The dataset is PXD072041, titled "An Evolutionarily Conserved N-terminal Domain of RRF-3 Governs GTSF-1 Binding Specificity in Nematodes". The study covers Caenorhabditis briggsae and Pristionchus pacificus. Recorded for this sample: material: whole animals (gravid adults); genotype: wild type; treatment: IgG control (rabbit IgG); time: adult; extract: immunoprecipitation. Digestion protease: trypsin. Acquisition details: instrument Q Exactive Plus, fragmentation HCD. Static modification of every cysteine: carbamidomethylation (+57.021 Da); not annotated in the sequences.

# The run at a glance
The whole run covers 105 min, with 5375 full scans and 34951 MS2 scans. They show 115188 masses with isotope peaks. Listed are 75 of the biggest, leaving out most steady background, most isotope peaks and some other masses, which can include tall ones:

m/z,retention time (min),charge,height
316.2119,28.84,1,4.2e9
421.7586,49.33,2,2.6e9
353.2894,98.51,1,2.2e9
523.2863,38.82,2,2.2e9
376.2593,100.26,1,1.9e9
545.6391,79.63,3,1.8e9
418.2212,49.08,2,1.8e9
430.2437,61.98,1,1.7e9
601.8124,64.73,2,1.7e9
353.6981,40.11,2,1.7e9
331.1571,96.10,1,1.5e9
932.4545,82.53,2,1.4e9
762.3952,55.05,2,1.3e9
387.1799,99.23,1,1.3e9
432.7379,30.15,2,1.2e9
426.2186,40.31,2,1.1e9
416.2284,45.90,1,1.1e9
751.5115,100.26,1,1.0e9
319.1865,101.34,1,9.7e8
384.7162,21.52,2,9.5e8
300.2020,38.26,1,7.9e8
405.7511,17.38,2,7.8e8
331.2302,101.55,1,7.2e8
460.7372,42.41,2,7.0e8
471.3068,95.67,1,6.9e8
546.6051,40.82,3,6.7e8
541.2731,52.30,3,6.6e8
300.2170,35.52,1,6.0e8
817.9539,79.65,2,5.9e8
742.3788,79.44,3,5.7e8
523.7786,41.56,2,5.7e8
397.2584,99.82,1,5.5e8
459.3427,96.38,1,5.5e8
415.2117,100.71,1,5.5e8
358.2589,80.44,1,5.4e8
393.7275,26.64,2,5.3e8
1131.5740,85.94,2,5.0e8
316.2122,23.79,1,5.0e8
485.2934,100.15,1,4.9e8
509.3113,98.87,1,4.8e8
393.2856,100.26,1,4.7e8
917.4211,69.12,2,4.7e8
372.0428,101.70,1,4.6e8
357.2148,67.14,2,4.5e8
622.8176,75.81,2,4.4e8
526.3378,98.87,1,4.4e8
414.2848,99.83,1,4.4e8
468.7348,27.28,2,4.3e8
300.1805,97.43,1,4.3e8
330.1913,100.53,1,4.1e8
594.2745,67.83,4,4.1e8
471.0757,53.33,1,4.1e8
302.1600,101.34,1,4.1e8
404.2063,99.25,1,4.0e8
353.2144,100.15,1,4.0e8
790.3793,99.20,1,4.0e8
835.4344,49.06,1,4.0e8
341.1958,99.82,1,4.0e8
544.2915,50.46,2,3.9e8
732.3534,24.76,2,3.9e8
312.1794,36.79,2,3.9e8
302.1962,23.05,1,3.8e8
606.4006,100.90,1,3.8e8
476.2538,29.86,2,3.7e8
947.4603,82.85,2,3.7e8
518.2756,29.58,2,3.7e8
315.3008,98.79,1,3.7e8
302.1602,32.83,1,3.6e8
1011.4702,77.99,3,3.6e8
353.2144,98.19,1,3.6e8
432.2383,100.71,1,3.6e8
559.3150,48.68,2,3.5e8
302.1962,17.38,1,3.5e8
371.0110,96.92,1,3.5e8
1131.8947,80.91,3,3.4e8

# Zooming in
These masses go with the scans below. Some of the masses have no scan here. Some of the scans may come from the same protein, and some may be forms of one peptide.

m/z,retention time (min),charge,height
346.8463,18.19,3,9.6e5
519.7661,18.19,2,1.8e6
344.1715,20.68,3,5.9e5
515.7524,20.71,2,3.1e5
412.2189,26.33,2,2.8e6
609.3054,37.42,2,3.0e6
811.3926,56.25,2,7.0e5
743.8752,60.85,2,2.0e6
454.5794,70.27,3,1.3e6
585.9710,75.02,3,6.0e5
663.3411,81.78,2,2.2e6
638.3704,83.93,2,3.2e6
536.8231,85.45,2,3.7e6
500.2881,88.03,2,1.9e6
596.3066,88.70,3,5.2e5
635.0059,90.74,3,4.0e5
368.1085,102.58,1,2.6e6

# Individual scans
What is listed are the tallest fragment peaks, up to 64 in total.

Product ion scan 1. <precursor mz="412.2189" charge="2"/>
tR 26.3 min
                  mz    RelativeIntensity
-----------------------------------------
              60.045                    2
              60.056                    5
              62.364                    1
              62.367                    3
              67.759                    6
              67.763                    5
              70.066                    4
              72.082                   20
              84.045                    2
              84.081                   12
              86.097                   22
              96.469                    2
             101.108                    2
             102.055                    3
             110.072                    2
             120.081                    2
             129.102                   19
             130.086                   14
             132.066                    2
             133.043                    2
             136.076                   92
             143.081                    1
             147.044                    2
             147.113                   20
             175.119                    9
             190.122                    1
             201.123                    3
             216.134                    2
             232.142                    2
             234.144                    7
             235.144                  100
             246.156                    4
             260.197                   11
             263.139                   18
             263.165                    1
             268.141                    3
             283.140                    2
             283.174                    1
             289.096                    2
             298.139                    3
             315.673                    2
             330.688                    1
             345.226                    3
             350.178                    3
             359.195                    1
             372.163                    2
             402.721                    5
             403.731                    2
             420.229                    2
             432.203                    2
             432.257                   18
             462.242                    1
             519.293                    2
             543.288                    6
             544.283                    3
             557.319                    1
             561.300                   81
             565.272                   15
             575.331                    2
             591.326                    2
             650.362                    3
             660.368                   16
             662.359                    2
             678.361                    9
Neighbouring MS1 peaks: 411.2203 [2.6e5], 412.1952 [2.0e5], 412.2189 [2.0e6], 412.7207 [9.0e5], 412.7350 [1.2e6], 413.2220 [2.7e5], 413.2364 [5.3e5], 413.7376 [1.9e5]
Candidates, best first:
* YVESVAR 0.95
From: UDP-glucose 6-dehydrogenase (WBGene00104188, A0A2A6CGW9, Pristionchus pacificus)
Peak labels: 235.144 = a(2) | 136.076 = Imm-Y | 561.300 = y(5) | 72.082 = Imm-V | 432.257 = y(4) | 263.139 = b(2) | 660.368 = y(6) | 175.119 = y(1) | 543.288 = y(5)-H2O | 246.156 = y(2) | 345.226 = y(3) | 102.055 = Imm-E | 60.045 = Imm-S | 84.045 = Imm-E-H2O | 330.688 = y(6)²⁺

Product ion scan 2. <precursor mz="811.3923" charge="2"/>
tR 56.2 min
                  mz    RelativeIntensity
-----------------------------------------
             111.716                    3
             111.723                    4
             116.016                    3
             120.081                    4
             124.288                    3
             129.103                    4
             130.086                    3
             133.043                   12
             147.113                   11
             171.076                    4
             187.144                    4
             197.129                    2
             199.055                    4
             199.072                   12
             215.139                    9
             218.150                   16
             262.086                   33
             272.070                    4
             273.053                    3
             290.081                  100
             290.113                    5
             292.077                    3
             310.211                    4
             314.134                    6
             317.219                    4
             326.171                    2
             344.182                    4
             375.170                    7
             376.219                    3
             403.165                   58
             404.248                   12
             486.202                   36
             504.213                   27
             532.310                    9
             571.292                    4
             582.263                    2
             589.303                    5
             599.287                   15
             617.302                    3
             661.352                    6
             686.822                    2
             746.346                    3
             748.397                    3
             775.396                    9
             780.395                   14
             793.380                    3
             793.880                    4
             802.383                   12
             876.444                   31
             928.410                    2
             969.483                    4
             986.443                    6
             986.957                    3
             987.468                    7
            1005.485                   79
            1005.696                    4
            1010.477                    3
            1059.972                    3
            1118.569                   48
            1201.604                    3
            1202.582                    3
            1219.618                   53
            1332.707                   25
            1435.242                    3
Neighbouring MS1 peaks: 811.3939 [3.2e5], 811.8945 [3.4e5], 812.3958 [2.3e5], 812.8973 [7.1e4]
Candidates, best first:
* CELTIETNEQSVAK 0.99
From: UDP-glucose 6-dehydrogenase (WBGene00104188, A0A2A6CGW9, Pristionchus pacificus)
Peak labels: 290.081 = b(2) | 1005.485 = y(9) | 403.165 = b(3) | 1219.618 = y(11) | 1118.569 = y(10) | 486.202 = b(4)-H2O | 262.086 = a(2) | 876.444 = y(8) | 504.213 = b(4) | 1332.707 = y(12) | 218.150 = y(2) | 599.287 = b(5)-H2O | 802.383 = p-H2O²⁺ | 404.248 = y(4) | 133.043 = a(1) | 147.113 = y(1) | 215.139 = int LT | 775.396 = y(7) | 532.310 = y(5) | 375.170 = a(3) | 987.468 = y(9)-H2O | 661.352 = y(6) | 589.303 = a(5) | 187.144 = int LT-CO | 129.103 = y(1)-H2O | 272.070 = b(2)-H2O | 344.182 = int ELT | 317.219 = y(3) | 130.086 = y(1)-NH3 | 1201.604 = y(11)-H2O | 617.302 = b(5) | 1202.582 = y(11)-NH3 | 746.346 = b(6) | 326.171 = int ELT-H2O | 197.129 = int LT-H2O

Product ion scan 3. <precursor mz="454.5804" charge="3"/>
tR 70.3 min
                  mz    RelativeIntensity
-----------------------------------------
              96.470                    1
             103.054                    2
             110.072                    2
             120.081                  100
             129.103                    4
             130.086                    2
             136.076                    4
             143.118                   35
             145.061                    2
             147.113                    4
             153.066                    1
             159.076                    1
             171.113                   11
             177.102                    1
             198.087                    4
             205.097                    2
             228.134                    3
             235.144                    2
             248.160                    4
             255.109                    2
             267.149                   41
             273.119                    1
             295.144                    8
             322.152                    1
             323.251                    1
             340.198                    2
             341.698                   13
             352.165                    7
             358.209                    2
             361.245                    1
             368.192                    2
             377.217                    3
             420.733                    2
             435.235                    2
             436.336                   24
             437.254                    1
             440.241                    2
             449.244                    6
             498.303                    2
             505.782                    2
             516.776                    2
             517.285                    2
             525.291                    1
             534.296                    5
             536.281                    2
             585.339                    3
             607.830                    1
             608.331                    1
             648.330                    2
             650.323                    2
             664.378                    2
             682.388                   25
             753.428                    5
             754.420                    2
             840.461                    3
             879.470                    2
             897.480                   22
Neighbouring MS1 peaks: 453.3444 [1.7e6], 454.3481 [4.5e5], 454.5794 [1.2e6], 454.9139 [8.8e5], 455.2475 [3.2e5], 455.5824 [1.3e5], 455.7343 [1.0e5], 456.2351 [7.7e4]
Candidates, best first:
* FFGIGSAPSHLTK 0.99
From: UDP-glucose 6-dehydrogenase (WBGene00104188, A0A2A6CGW9, Pristionchus pacificus)
Peak labels: 120.081 = Imm-F | 267.149 = a(2) | 143.118 = int GI-CO | 682.388 = y(6) | 897.480 = y(9) | 341.698 = y(6)²⁺ | 171.113 = int GI | 295.144 = b(2) | 352.165 = b(3) | 449.244 = y(9)²⁺ | 753.428 = y(7) | 534.296 = y(11)²⁺ | 248.160 = y(2) | 147.113 = y(1) | 129.103 = y(1)-H2O | 840.461 = y(8) | 377.217 = y(7)²⁺ | 228.134 = int GIG | 585.339 = y(5) | 498.303 = y(4) | 205.097 = int FG | 440.241 = y(9)-H2O²⁺ | 879.470 = y(9)-H2O | 130.086 = y(1)-NH3 | 505.782 = y(10)²⁺ | 145.061 = int GS | 664.378 = y(6)-H2O | 435.235 = int PSHL | 110.072 = Imm-H | 536.281 = int PSHLT | 420.733 = y(8)²⁺ | 322.152 = int PSH | 608.331 = y(12)²⁺ isotope | 525.291 = y(11)-H2O²⁺ | 607.830 = y(12)²⁺ | 159.076 = int SA | 361.245 = y(3) | 177.102 = int FG-CO

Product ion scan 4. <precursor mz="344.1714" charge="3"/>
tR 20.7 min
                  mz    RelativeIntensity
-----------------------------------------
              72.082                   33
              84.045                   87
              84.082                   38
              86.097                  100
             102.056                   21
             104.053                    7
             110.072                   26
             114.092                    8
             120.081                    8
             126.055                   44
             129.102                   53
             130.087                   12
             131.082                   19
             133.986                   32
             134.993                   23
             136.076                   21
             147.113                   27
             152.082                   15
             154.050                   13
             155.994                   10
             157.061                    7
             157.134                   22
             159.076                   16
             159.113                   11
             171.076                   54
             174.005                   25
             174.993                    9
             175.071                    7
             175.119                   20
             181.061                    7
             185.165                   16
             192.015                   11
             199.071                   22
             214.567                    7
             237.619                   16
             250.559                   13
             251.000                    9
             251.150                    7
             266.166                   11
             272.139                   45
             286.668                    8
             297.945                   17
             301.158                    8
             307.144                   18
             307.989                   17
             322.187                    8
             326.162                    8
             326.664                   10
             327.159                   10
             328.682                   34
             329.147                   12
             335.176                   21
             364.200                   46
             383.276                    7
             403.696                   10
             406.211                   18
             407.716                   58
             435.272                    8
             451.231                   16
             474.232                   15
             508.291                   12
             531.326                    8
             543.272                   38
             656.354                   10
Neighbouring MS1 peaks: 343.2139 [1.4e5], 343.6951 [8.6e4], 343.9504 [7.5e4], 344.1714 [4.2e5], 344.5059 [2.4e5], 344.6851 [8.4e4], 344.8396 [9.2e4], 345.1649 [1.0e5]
Candidates, best first:
* ESSAIHVCK 0.99
From: UDP-glucose 6-dehydrogenase (WBGene00104188, A0A2A6CGW9, Pristionchus pacificus)
Peak labels: 86.097 = Imm-L/I | 84.045 = Imm-E-H2O | 407.716 = y(7)²⁺ | 129.102 = y(1)-H2O | 364.200 = y(6)²⁺ | 272.139 = y(4)²⁺ | 543.272 = y(4) | 84.082 = Imm-K-NH3 | 328.682 = y(5)²⁺ | 72.082 = Imm-V | 147.113 = y(1) | 110.072 = Imm-H | 199.071 = b(2)-H2O | 102.056 = a(1) | 307.144 = y(2) | 406.211 = y(3) | 451.231 = y(8)²⁺ | 130.087 = y(1)-NH3 | 656.354 = y(5) | 301.158 = y(8)³⁺ | 322.187 = int AIH

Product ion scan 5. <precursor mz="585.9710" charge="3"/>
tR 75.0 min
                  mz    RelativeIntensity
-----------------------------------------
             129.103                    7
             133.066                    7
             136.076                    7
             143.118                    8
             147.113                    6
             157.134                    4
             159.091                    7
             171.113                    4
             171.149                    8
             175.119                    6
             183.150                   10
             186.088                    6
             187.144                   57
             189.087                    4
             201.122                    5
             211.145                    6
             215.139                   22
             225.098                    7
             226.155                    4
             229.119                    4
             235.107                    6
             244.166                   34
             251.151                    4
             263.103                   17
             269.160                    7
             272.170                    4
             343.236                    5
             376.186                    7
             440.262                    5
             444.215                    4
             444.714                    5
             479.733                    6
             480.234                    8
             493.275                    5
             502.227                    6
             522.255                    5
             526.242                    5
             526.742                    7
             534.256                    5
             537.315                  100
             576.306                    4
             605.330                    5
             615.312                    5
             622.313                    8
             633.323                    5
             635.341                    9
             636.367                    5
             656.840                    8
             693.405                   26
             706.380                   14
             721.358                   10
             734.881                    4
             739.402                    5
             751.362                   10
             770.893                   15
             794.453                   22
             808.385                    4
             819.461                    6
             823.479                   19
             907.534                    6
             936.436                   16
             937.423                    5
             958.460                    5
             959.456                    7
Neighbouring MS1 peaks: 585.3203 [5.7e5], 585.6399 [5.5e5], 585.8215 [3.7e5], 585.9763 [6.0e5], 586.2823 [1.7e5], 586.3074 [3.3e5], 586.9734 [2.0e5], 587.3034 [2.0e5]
Candidates, best first:
* HLLEEEGQLAIYDPK isolated at M+1 0.99
From: UDP-glucose 6-dehydrogenase (WBGene00104188, A0A2A6CGW9, Pristionchus pacificus)
Peak labels: 244.166 = y(2) | 936.436 = b(8) | 706.380 = y(6) | 751.362 = b(6) | 635.341 = y(5) | 376.186 = b(6)²⁺ | 136.076 = Imm-Y | 129.103 = y(1)-H2O | 819.461 = y(7) | 147.113 = y(1) | 522.255 = y(4) | 493.275 = b(4) | 226.155 = y(2)-H2O | 808.385 = b(7) | 251.151 = b(2)

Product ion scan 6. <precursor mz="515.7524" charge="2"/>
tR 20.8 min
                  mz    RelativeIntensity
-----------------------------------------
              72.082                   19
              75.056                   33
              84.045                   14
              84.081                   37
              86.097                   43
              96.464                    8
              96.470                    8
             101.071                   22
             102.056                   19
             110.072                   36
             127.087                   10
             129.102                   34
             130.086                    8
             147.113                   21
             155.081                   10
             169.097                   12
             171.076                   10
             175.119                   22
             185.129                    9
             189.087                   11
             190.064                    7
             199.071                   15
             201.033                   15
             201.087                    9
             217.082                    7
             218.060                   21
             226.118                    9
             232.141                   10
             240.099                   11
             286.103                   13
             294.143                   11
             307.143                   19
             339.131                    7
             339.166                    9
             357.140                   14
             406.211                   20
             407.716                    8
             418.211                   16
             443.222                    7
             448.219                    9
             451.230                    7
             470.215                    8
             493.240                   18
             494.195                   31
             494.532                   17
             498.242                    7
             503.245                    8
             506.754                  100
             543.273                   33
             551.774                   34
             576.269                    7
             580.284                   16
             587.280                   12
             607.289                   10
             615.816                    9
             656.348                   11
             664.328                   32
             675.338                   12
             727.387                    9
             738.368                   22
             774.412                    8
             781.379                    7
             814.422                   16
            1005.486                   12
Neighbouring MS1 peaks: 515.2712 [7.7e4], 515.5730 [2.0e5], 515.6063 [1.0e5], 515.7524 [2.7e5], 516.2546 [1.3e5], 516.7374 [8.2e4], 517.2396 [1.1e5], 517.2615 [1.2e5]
The same neutral mass as scan 4, in a different charge state and at about the same time. Recurring here: that scan's y(1), y(2), y(3), y(4), y(5), y(7)²⁺ and y(8)²⁺.
Candidates, best first:
* ESSAIHVCK 0.99
From: UDP-glucose 6-dehydrogenase (WBGene00104188, A0A2A6CGW9, Pristionchus pacificus)
Peak labels: 506.754 = p-H2O²⁺ | 86.097 = Imm-L/I | 84.081 = Imm-K-NH3 | 110.072 = Imm-H | 129.102 = y(1)-H2O | 543.273 = y(4) | 147.113 = y(1) | 406.211 = y(3) | 72.082 = Imm-V | 102.056 = a(1) | 307.143 = y(2) | 814.422 = y(7) | 199.071 = b(2)-H2O | 84.045 = Imm-E-H2O | 357.140 = b(4)-H2O | 286.103 = b(3)-H2O | 189.087 = a(2) | 656.348 = y(5) | 607.289 = b(6)-H2O | 727.387 = y(6) | 185.129 = int AI | 130.086 = y(1)-NH3 | 407.716 = y(7)²⁺ | 451.230 = y(8)²⁺ | 217.082 = b(2)

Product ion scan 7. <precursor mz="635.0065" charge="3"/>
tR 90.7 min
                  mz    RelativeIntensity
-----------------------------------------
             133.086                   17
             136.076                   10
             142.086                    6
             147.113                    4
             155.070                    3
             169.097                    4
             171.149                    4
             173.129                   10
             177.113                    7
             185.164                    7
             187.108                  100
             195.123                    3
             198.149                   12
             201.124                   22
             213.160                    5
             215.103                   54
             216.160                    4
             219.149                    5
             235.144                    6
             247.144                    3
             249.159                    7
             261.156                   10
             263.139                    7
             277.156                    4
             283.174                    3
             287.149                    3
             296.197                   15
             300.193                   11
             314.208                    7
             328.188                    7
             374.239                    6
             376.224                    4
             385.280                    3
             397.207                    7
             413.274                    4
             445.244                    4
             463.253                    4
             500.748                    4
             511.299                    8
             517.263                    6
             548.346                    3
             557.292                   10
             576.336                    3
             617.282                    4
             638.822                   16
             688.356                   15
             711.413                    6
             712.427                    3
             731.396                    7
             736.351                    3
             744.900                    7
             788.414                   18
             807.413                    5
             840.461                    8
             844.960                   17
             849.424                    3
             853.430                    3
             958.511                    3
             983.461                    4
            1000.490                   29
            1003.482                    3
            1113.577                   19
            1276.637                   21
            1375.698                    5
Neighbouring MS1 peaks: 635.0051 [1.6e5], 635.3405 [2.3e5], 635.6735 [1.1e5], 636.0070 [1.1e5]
Candidates, best first:
* DVLSLVYLCESLHLNK 0.99
From: UDP-glucose 6-dehydrogenase (WBGene00104188, A0A2A6CGW9, Pristionchus pacificus)
Peak labels: 187.108 = a(2) | 215.103 = b(2) | 1000.490 = y(8) | 201.124 = int LS | 1276.637 = y(10) | 1113.577 = y(9) | 788.414 = y(13)²⁺ | 844.960 = y(14)²⁺ | 638.822 = y(10)²⁺ | 296.197 = int LSL-H2O | 688.356 = y(11)²⁺ | 300.193 = a(3) | 261.156 = y(2) | 136.076 = Imm-Y | 173.129 = int LS-CO | 557.292 = y(9)²⁺ | 840.461 = y(7) | 511.299 = y(4) | 328.188 = b(3) | 185.164 = int VL-CO | 397.207 = b(4)-H2O | 263.139 = int VY | 314.208 = int LSL | 249.159 = int YL-CO | 744.900 = y(12)²⁺ | 235.144 = int VY-CO | 711.413 = y(6) | 374.239 = y(3) | 213.160 = int VL | 1375.698 = y(11) | 413.274 = int VLSL | 983.461 = y(8)-NH3 | 463.253 = int SLVY | 147.113 = y(1) | 376.224 = int LVY | 500.748 = y(8)²⁺ | 277.156 = int YL

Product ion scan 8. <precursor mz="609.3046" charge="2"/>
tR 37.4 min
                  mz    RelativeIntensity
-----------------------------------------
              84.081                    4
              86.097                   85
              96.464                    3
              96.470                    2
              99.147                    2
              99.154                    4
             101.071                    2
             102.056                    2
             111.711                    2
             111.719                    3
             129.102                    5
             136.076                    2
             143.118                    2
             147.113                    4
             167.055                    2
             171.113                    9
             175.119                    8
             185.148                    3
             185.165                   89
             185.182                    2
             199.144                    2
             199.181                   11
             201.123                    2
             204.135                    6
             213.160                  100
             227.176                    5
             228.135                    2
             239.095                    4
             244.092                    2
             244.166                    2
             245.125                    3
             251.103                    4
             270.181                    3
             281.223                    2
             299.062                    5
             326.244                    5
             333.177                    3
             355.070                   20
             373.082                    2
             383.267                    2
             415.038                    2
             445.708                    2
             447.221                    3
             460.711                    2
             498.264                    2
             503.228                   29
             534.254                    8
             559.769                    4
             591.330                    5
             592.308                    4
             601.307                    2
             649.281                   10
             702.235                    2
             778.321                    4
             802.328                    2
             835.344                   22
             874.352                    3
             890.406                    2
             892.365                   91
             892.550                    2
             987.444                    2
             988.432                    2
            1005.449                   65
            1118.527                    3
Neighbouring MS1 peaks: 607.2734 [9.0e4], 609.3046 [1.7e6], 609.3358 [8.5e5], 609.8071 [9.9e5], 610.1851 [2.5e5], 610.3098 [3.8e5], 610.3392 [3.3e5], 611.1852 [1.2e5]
Candidates, best first:
* VLIGGEDSNEGK 0.99
From: UDP-glucose 6-dehydrogenase (WBGene00104188, A0A2A6CGW9, Pristionchus pacificus)
Peak labels: 213.160 = b(2) | 892.365 = y(9) | 185.165 = a(2) | 86.097 = Imm-L/I | 1005.449 = y(10) | 503.228 = y(10)²⁺ | 835.344 = y(8) | 199.181 = int LI-CO | 649.281 = y(6) | 171.113 = int IG | 534.254 = y(5) | 204.135 = y(2) | 227.176 = int LI | 129.102 = y(1)-H2O | 326.244 = b(3) | 84.081 = Imm-K-NH3 | 778.321 = y(7) | 559.769 = y(11)²⁺ | 147.113 = y(1) | 1118.527 = y(11) | 874.352 = y(9)-H2O | 447.221 = y(4) | 333.177 = y(3) | 228.135 = int IGG | 383.267 = b(4) | 987.444 = y(10)-H2O | 102.056 = Imm-E | 244.092 = int NE | 143.118 = int IG-CO | 988.432 = y(10)-NH3

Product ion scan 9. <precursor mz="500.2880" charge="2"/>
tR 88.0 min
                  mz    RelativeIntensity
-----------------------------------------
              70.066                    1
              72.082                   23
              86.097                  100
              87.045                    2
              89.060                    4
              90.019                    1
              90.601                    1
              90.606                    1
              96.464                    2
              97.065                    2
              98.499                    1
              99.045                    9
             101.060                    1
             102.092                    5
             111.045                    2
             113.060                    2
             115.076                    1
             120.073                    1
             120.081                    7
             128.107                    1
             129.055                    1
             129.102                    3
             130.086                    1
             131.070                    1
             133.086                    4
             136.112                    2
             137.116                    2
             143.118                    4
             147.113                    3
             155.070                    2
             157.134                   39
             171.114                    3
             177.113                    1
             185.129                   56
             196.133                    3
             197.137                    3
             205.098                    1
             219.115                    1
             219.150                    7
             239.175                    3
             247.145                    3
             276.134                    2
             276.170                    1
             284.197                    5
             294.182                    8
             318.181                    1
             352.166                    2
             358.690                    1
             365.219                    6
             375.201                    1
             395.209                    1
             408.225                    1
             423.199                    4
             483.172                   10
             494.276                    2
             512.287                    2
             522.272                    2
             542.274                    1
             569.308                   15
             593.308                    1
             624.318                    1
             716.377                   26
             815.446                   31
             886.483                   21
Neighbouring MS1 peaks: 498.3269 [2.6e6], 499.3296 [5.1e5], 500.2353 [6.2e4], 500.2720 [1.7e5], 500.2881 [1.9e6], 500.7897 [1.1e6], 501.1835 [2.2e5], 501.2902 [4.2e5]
Candidates, best first:
* IAVFGFAFK 0.99
From: UDP-glucose 6-dehydrogenase (WBGene00104188, A0A2A6CGW9, Pristionchus pacificus)
Peak labels: 86.097 = Imm-L/I | 185.129 = b(2) | 157.134 = a(2) | 815.446 = y(7) | 716.377 = y(6) | 72.082 = Imm-V | 886.483 = y(8) | 569.308 = y(5) | 294.182 = y(2) | 120.081 = Imm-F | 219.150 = int VF-CO | 365.219 = y(3) | 284.197 = b(3) | 143.118 = int AV-CO | 147.113 = y(1) | 247.145 = int VF | 129.102 = y(1)-H2O | 171.114 = int AV | 276.134 = int GFA | 352.166 = int FGF | 512.287 = y(4) | 494.276 = y(4)-H2O | 276.170 = y(2)-H2O | 318.181 = int AVF | 130.086 = y(1)-NH3 | 408.225 = y(7)²⁺ | 358.690 = y(6)²⁺ | 219.115 = int FA | 375.201 = int AVFG | 205.098 = int FG

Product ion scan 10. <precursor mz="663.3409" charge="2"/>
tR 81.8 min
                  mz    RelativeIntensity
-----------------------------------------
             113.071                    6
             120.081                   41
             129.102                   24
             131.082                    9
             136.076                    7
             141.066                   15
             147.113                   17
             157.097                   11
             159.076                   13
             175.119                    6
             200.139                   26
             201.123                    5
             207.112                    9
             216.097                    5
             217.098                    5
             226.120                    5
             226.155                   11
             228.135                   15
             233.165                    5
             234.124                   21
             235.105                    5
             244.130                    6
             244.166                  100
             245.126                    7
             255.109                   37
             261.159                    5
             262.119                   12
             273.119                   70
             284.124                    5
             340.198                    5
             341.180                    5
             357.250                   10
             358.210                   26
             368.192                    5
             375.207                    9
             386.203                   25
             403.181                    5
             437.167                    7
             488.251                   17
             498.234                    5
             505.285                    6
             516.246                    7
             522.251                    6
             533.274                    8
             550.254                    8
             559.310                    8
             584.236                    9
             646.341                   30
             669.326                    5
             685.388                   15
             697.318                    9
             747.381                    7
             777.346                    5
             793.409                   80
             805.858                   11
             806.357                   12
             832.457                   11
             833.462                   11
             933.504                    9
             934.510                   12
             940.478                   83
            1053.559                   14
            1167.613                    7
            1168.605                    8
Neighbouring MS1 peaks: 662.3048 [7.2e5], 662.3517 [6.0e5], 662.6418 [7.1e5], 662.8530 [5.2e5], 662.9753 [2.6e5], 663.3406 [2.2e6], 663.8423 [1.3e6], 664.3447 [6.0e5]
Candidates, best first:
* GTNLFFSSDIPK 0.99
From: UDP-glucose 6-dehydrogenase (WBGene00104188, A0A2A6CGW9, Pristionchus pacificus)
Peak labels: 244.166 = y(2) | 940.478 = y(8) | 793.409 = y(7) | 273.119 = b(3) | 120.081 = Imm-F | 255.109 = b(3)-H2O | 646.341 = y(6) | 358.210 = a(4) | 200.139 = int NL-CO | 386.203 = b(4) | 129.102 = y(1)-H2O | 147.113 = y(1) | 228.135 = int NL | 141.066 = b(2)-H2O | 1053.559 = y(9) | 159.076 = b(2) | 226.155 = y(2)-H2O | 357.250 = y(3) | 131.082 = a(2) | 559.310 = y(5) | 533.274 = b(5) | 245.126 = a(3) | 1167.613 = y(10) | 516.246 = b(5)-NH3 | 437.167 = int FSSD | 368.192 = b(4)-H2O | 261.159 = int LF | 403.181 = int SSDI | 216.097 = int TN | 233.165 = int LF-CO

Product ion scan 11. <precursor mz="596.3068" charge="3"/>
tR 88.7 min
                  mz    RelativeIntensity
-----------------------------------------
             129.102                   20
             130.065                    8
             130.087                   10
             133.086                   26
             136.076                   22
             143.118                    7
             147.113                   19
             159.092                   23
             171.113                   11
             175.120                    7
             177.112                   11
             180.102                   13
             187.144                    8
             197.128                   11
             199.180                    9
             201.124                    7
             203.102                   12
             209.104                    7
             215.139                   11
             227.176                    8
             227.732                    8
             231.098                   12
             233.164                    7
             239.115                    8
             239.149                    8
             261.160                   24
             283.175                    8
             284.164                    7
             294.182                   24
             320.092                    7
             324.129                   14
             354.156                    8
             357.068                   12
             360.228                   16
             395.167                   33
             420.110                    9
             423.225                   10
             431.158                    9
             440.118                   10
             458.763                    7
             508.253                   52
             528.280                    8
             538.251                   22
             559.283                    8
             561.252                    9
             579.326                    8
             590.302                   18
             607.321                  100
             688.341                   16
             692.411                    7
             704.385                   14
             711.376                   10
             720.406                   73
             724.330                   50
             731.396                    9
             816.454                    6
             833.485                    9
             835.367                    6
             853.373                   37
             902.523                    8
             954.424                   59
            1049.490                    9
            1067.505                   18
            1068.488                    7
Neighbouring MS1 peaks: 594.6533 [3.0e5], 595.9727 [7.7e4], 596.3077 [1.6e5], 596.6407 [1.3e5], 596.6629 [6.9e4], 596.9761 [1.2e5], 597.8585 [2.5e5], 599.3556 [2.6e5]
Candidates, best first:
* DAHAIVILTEWDEFK 0.99
From: UDP-glucose 6-dehydrogenase (WBGene00104188, A0A2A6CGW9, Pristionchus pacificus)
Peak labels: 607.321 = b(6) | 720.406 = b(7) | 954.424 = y(7) | 508.253 = b(5) | 724.330 = y(5) | 853.373 = y(6) | 395.167 = b(4) | 294.182 = y(2) | 159.092 = Imm-W | 538.251 = y(4) | 129.102 = y(1)-H2O | 147.113 = y(1) | 1067.505 = y(8) | 590.302 = p-H2O³⁺ | 324.129 = b(3) | 231.098 = int TE | 203.102 = int TE-CO | 215.139 = int LT | 197.128 = int LT-H2O | 130.087 = y(1)-NH3 | 423.225 = y(3) | 833.485 = b(8) | 199.180 = int IL-CO | 431.158 = int EWD | 1049.490 = y(8)-H2O | 579.326 = a(6) | 187.144 = int LT-CO | 227.176 = int IL | 354.156 = y(5)-NH3²⁺ | 692.411 = a(7) | 458.763 = b(9)-H2O²⁺ | 209.104 = int AH | 835.367 = y(6)-H2O

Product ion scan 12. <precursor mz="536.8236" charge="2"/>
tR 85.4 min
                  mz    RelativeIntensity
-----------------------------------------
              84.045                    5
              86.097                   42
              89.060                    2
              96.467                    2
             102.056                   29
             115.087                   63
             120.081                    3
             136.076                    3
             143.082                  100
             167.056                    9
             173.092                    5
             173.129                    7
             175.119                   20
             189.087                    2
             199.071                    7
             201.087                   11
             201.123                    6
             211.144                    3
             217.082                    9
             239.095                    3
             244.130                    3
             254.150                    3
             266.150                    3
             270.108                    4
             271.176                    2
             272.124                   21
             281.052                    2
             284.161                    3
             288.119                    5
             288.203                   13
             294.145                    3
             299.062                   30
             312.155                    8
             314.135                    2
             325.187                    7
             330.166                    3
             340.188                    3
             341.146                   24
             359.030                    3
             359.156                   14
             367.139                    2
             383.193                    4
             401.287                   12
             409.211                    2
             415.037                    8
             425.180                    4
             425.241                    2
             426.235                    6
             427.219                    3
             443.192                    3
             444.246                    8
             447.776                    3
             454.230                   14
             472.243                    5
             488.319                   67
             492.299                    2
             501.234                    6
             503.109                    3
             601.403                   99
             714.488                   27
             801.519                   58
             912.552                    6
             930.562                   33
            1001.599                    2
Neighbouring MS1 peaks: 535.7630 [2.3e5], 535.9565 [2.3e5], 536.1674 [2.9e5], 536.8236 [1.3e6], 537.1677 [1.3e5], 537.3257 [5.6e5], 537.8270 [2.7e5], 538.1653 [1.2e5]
Candidates, best first:
* AAESILSILR 0.99
From: UDP-glucose 6-dehydrogenase (WBGene00104188, A0A2A6CGW9, Pristionchus pacificus)
Peak labels: 143.082 = b(2) | 601.403 = y(5) | 488.319 = y(4) | 115.087 = a(2) | 801.519 = y(7) | 86.097 = Imm-L/I | 930.562 = y(8) | 102.056 = Imm-E | 714.488 = y(6) | 341.146 = b(4)-H2O | 272.124 = b(3) | 175.119 = y(1) | 359.156 = b(4) | 454.230 = b(5)-H2O | 288.203 = y(2) | 401.287 = y(3) | 201.087 = int AE | 217.082 = int ES | 444.246 = a(5) | 312.155 = int ESI-H2O | 173.129 = int SI-CO | 199.071 = int ES-H2O | 201.123 = int SI | 912.552 = y(8)-H2O | 288.119 = int AES | 472.243 = b(5) | 173.092 = int AE-CO | 84.045 = Imm-E-H2O | 270.108 = int AES-H2O | 330.166 = int ESI | 244.130 = a(3) | 271.176 = y(2)-NH3 | 189.087 = int ES-CO | 1001.599 = y(9) | 492.299 = y(9)-H2O²⁺

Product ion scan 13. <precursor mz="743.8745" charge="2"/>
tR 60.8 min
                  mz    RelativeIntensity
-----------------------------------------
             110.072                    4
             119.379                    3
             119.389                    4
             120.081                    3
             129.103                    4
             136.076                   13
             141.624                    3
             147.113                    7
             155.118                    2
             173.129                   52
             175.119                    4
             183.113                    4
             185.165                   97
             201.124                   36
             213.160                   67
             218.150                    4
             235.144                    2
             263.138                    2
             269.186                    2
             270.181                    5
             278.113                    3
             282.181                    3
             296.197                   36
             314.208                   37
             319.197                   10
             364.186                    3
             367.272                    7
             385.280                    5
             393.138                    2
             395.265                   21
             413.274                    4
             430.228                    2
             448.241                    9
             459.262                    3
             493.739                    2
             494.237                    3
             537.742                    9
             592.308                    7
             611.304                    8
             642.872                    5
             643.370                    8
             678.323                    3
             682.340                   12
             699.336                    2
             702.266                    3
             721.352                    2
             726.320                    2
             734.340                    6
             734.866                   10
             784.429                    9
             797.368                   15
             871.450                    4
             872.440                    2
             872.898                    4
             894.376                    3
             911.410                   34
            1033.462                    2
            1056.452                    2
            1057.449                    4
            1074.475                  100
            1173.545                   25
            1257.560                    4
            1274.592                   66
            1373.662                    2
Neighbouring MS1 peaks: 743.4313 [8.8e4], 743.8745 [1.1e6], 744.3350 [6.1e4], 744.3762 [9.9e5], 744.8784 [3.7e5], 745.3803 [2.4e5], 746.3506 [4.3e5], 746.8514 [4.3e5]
Candidates, best first:
* LVTVYNDAYETAK 0.99
From: UDP-glucose 6-dehydrogenase (WBGene00104188, A0A2A6CGW9, Pristionchus pacificus)
Peak labels: 1074.475 = y(9) | 185.165 = a(2) | 213.160 = b(2) | 1274.592 = y(11) | 314.208 = b(3) | 201.124 = y(2)-NH3 | 296.197 = b(3)-H2O | 911.410 = y(8) | 1173.545 = y(10) | 395.265 = b(4)-H2O | 797.368 = y(7) | 136.076 = Imm-Y | 682.340 = y(6) | 319.197 = y(3) | 734.866 = p-H2O²⁺ | 537.742 = y(9)²⁺ | 448.241 = y(4) | 611.304 = y(5) | 147.113 = y(1) | 385.280 = a(4) | 129.103 = y(1)-H2O | 413.274 = b(4) | 1057.449 = y(9)-NH3 | 1257.560 = y(11)-NH3 | 218.150 = y(2) | 678.323 = y(12)-H2O²⁺ | 894.376 = y(8)-NH3 | 278.113 = int YN | 364.186 = int TVY | 393.138 = int YND | 263.138 = int VY | 235.144 = int VY-CO | 430.228 = y(4)-H2O | 1373.662 = y(12)

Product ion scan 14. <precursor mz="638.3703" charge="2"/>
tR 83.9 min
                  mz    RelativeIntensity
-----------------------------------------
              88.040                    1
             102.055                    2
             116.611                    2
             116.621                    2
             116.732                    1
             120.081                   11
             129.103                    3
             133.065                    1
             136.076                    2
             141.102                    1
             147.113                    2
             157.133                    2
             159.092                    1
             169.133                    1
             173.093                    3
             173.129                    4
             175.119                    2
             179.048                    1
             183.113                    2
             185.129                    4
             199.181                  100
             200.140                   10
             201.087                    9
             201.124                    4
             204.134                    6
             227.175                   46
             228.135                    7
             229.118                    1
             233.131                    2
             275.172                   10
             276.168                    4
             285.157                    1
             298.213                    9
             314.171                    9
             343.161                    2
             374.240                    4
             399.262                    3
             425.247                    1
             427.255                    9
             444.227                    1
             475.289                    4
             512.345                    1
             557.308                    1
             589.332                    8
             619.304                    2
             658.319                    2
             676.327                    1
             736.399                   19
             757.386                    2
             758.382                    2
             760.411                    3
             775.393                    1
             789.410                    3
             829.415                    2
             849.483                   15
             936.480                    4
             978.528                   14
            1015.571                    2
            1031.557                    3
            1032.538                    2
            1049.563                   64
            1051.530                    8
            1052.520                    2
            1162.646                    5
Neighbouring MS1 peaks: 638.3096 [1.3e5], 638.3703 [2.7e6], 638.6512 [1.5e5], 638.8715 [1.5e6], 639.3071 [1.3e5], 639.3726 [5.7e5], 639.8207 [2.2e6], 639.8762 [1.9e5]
Candidates, best first:
* IIAELFNTVAGK 0.99
From: UDP-glucose 6-dehydrogenase (WBGene00104188, A0A2A6CGW9, Pristionchus pacificus)
Peak labels: 199.181 = a(2) | 1049.563 = y(10) | 227.175 = b(2) | 736.399 = y(7) | 849.483 = y(8) | 978.528 = y(9) | 120.081 = Imm-F | 275.172 = y(3) | 298.213 = b(3) | 314.171 = int IAE | 427.255 = b(4) | 201.087 = int AE | 589.332 = y(6) | 228.135 = int VAG | 204.134 = y(2) | 1162.646 = y(11) | 185.129 = int IA | 374.240 = y(4) | 201.124 = int TV | 475.289 = y(5) | 173.129 = int TV-CO | 129.103 = y(1)-H2O | 399.262 = a(4) | 173.093 = int AE-CO | 1031.557 = y(10)-H2O | 147.113 = y(1) | 1032.538 = y(10)-NH3 | 102.055 = Imm-E | 183.113 = int TV-H2O | 157.133 = int IA-CO | 425.247 = y(8)²⁺

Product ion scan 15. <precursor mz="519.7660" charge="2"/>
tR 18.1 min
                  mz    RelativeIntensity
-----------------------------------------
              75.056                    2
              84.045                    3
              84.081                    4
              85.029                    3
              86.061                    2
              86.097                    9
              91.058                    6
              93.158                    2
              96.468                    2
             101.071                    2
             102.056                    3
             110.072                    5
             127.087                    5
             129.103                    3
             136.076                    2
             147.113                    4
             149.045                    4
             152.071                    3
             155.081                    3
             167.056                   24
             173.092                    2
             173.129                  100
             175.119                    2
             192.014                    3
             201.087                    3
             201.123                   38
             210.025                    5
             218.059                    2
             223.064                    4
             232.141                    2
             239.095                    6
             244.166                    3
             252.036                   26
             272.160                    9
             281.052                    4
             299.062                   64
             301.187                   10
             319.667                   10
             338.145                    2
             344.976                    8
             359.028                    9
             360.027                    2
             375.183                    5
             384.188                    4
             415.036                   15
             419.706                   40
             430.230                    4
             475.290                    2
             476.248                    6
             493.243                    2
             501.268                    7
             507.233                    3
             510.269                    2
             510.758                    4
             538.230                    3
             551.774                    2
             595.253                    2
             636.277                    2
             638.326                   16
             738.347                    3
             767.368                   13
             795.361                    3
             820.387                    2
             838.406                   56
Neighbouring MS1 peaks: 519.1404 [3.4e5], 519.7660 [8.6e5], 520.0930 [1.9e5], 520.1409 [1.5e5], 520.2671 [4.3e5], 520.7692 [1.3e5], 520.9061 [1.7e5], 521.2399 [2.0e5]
Candidates, best first:
* SIAEHAEGPK 0.99
From: UDP-glucose 6-dehydrogenase (WBGene00104188, A0A2A6CGW9, Pristionchus pacificus)
Peak labels: 173.129 = a(2) | 838.406 = y(8) | 419.706 = y(8)²⁺ | 201.123 = b(2) | 638.326 = y(6) | 767.368 = y(7) | 301.187 = y(3) | 319.667 = y(6)²⁺ | 86.097 = Imm-L/I | 272.160 = b(3) | 501.268 = y(5) | 476.248 = y(9)²⁺ | 110.072 = Imm-H | 127.087 = int GP-CO | 375.183 = y(7)-H2O²⁺ | 84.081 = Imm-K-NH3 | 510.758 = p-H2O²⁺ | 147.113 = y(1) | 430.230 = y(4) | 384.188 = y(7)²⁺ | 129.103 = y(1)-H2O | 155.081 = int GP | 738.347 = b(7) | 201.087 = int AE | 102.056 = Imm-E | 795.361 = b(8) | 84.045 = Imm-E-H2O | 244.166 = y(2) | 173.092 = int AE-CO | 338.145 = int AEH

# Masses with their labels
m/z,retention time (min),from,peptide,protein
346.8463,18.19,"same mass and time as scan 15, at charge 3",SIAEHAEGPK,UDP-glucose 6-dehydrogenase (A0A2A6CGW9)
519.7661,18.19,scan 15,SIAEHAEGPK,UDP-glucose 6-dehydrogenase (A0A2A6CGW9)
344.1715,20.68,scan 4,ESSAIHVCK,UDP-glucose 6-dehydrogenase (A0A2A6CGW9)
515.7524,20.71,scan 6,ESSAIHVCK,UDP-glucose 6-dehydrogenase (A0A2A6CGW9)
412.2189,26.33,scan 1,YVESVAR,UDP-glucose 6-dehydrogenase (A0A2A6CGW9)
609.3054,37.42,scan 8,VLIGGEDSNEGK,UDP-glucose 6-dehydrogenase (A0A2A6CGW9)
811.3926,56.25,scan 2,CELTIETNEQSVAK,UDP-glucose 6-dehydrogenase (A0A2A6CGW9)
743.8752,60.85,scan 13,LVTVYNDAYETAK,UDP-glucose 6-dehydrogenase (A0A2A6CGW9)
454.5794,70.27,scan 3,FFGIGSAPSHLTK,UDP-glucose 6-dehydrogenase (A0A2A6CGW9)
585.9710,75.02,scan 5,HLLEEEGQLAIYDPK isolated at M+1,UDP-glucose 6-dehydrogenase (A0A2A6CGW9)
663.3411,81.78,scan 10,GTNLFFSSDIPK,UDP-glucose 6-dehydrogenase (A0A2A6CGW9)
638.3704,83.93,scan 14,IIAELFNTVAGK,UDP-glucose 6-dehydrogenase (A0A2A6CGW9)
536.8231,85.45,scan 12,AAESILSILR,UDP-glucose 6-dehydrogenase (A0A2A6CGW9)
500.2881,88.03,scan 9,IAVFGFAFK,UDP-glucose 6-dehydrogenase (A0A2A6CGW9)
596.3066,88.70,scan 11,DAHAIVILTEWDEFK,UDP-glucose 6-dehydrogenase (A0A2A6CGW9)
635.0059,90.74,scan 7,DVLSLVYLCESLHLNK,UDP-glucose 6-dehydrogenase (A0A2A6CGW9)
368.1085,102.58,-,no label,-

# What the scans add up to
- Scans 1, 2, 3, 4, 5, 6, 7, 8, 9, 10, 11, 12, 13, 14 and 15: 14 peptides of UDP-glucose 6-dehydrogenase (WBGene00104188, A0A2A6CGW9, Pristionchus pacificus). These scans cover residues 819-830, 861-877, 889-898, 933-944, 1035-1050, 1073-1084, 1086-1094, 1102-1125, 1133-1174 and 1210-1222 of its 1640 residues.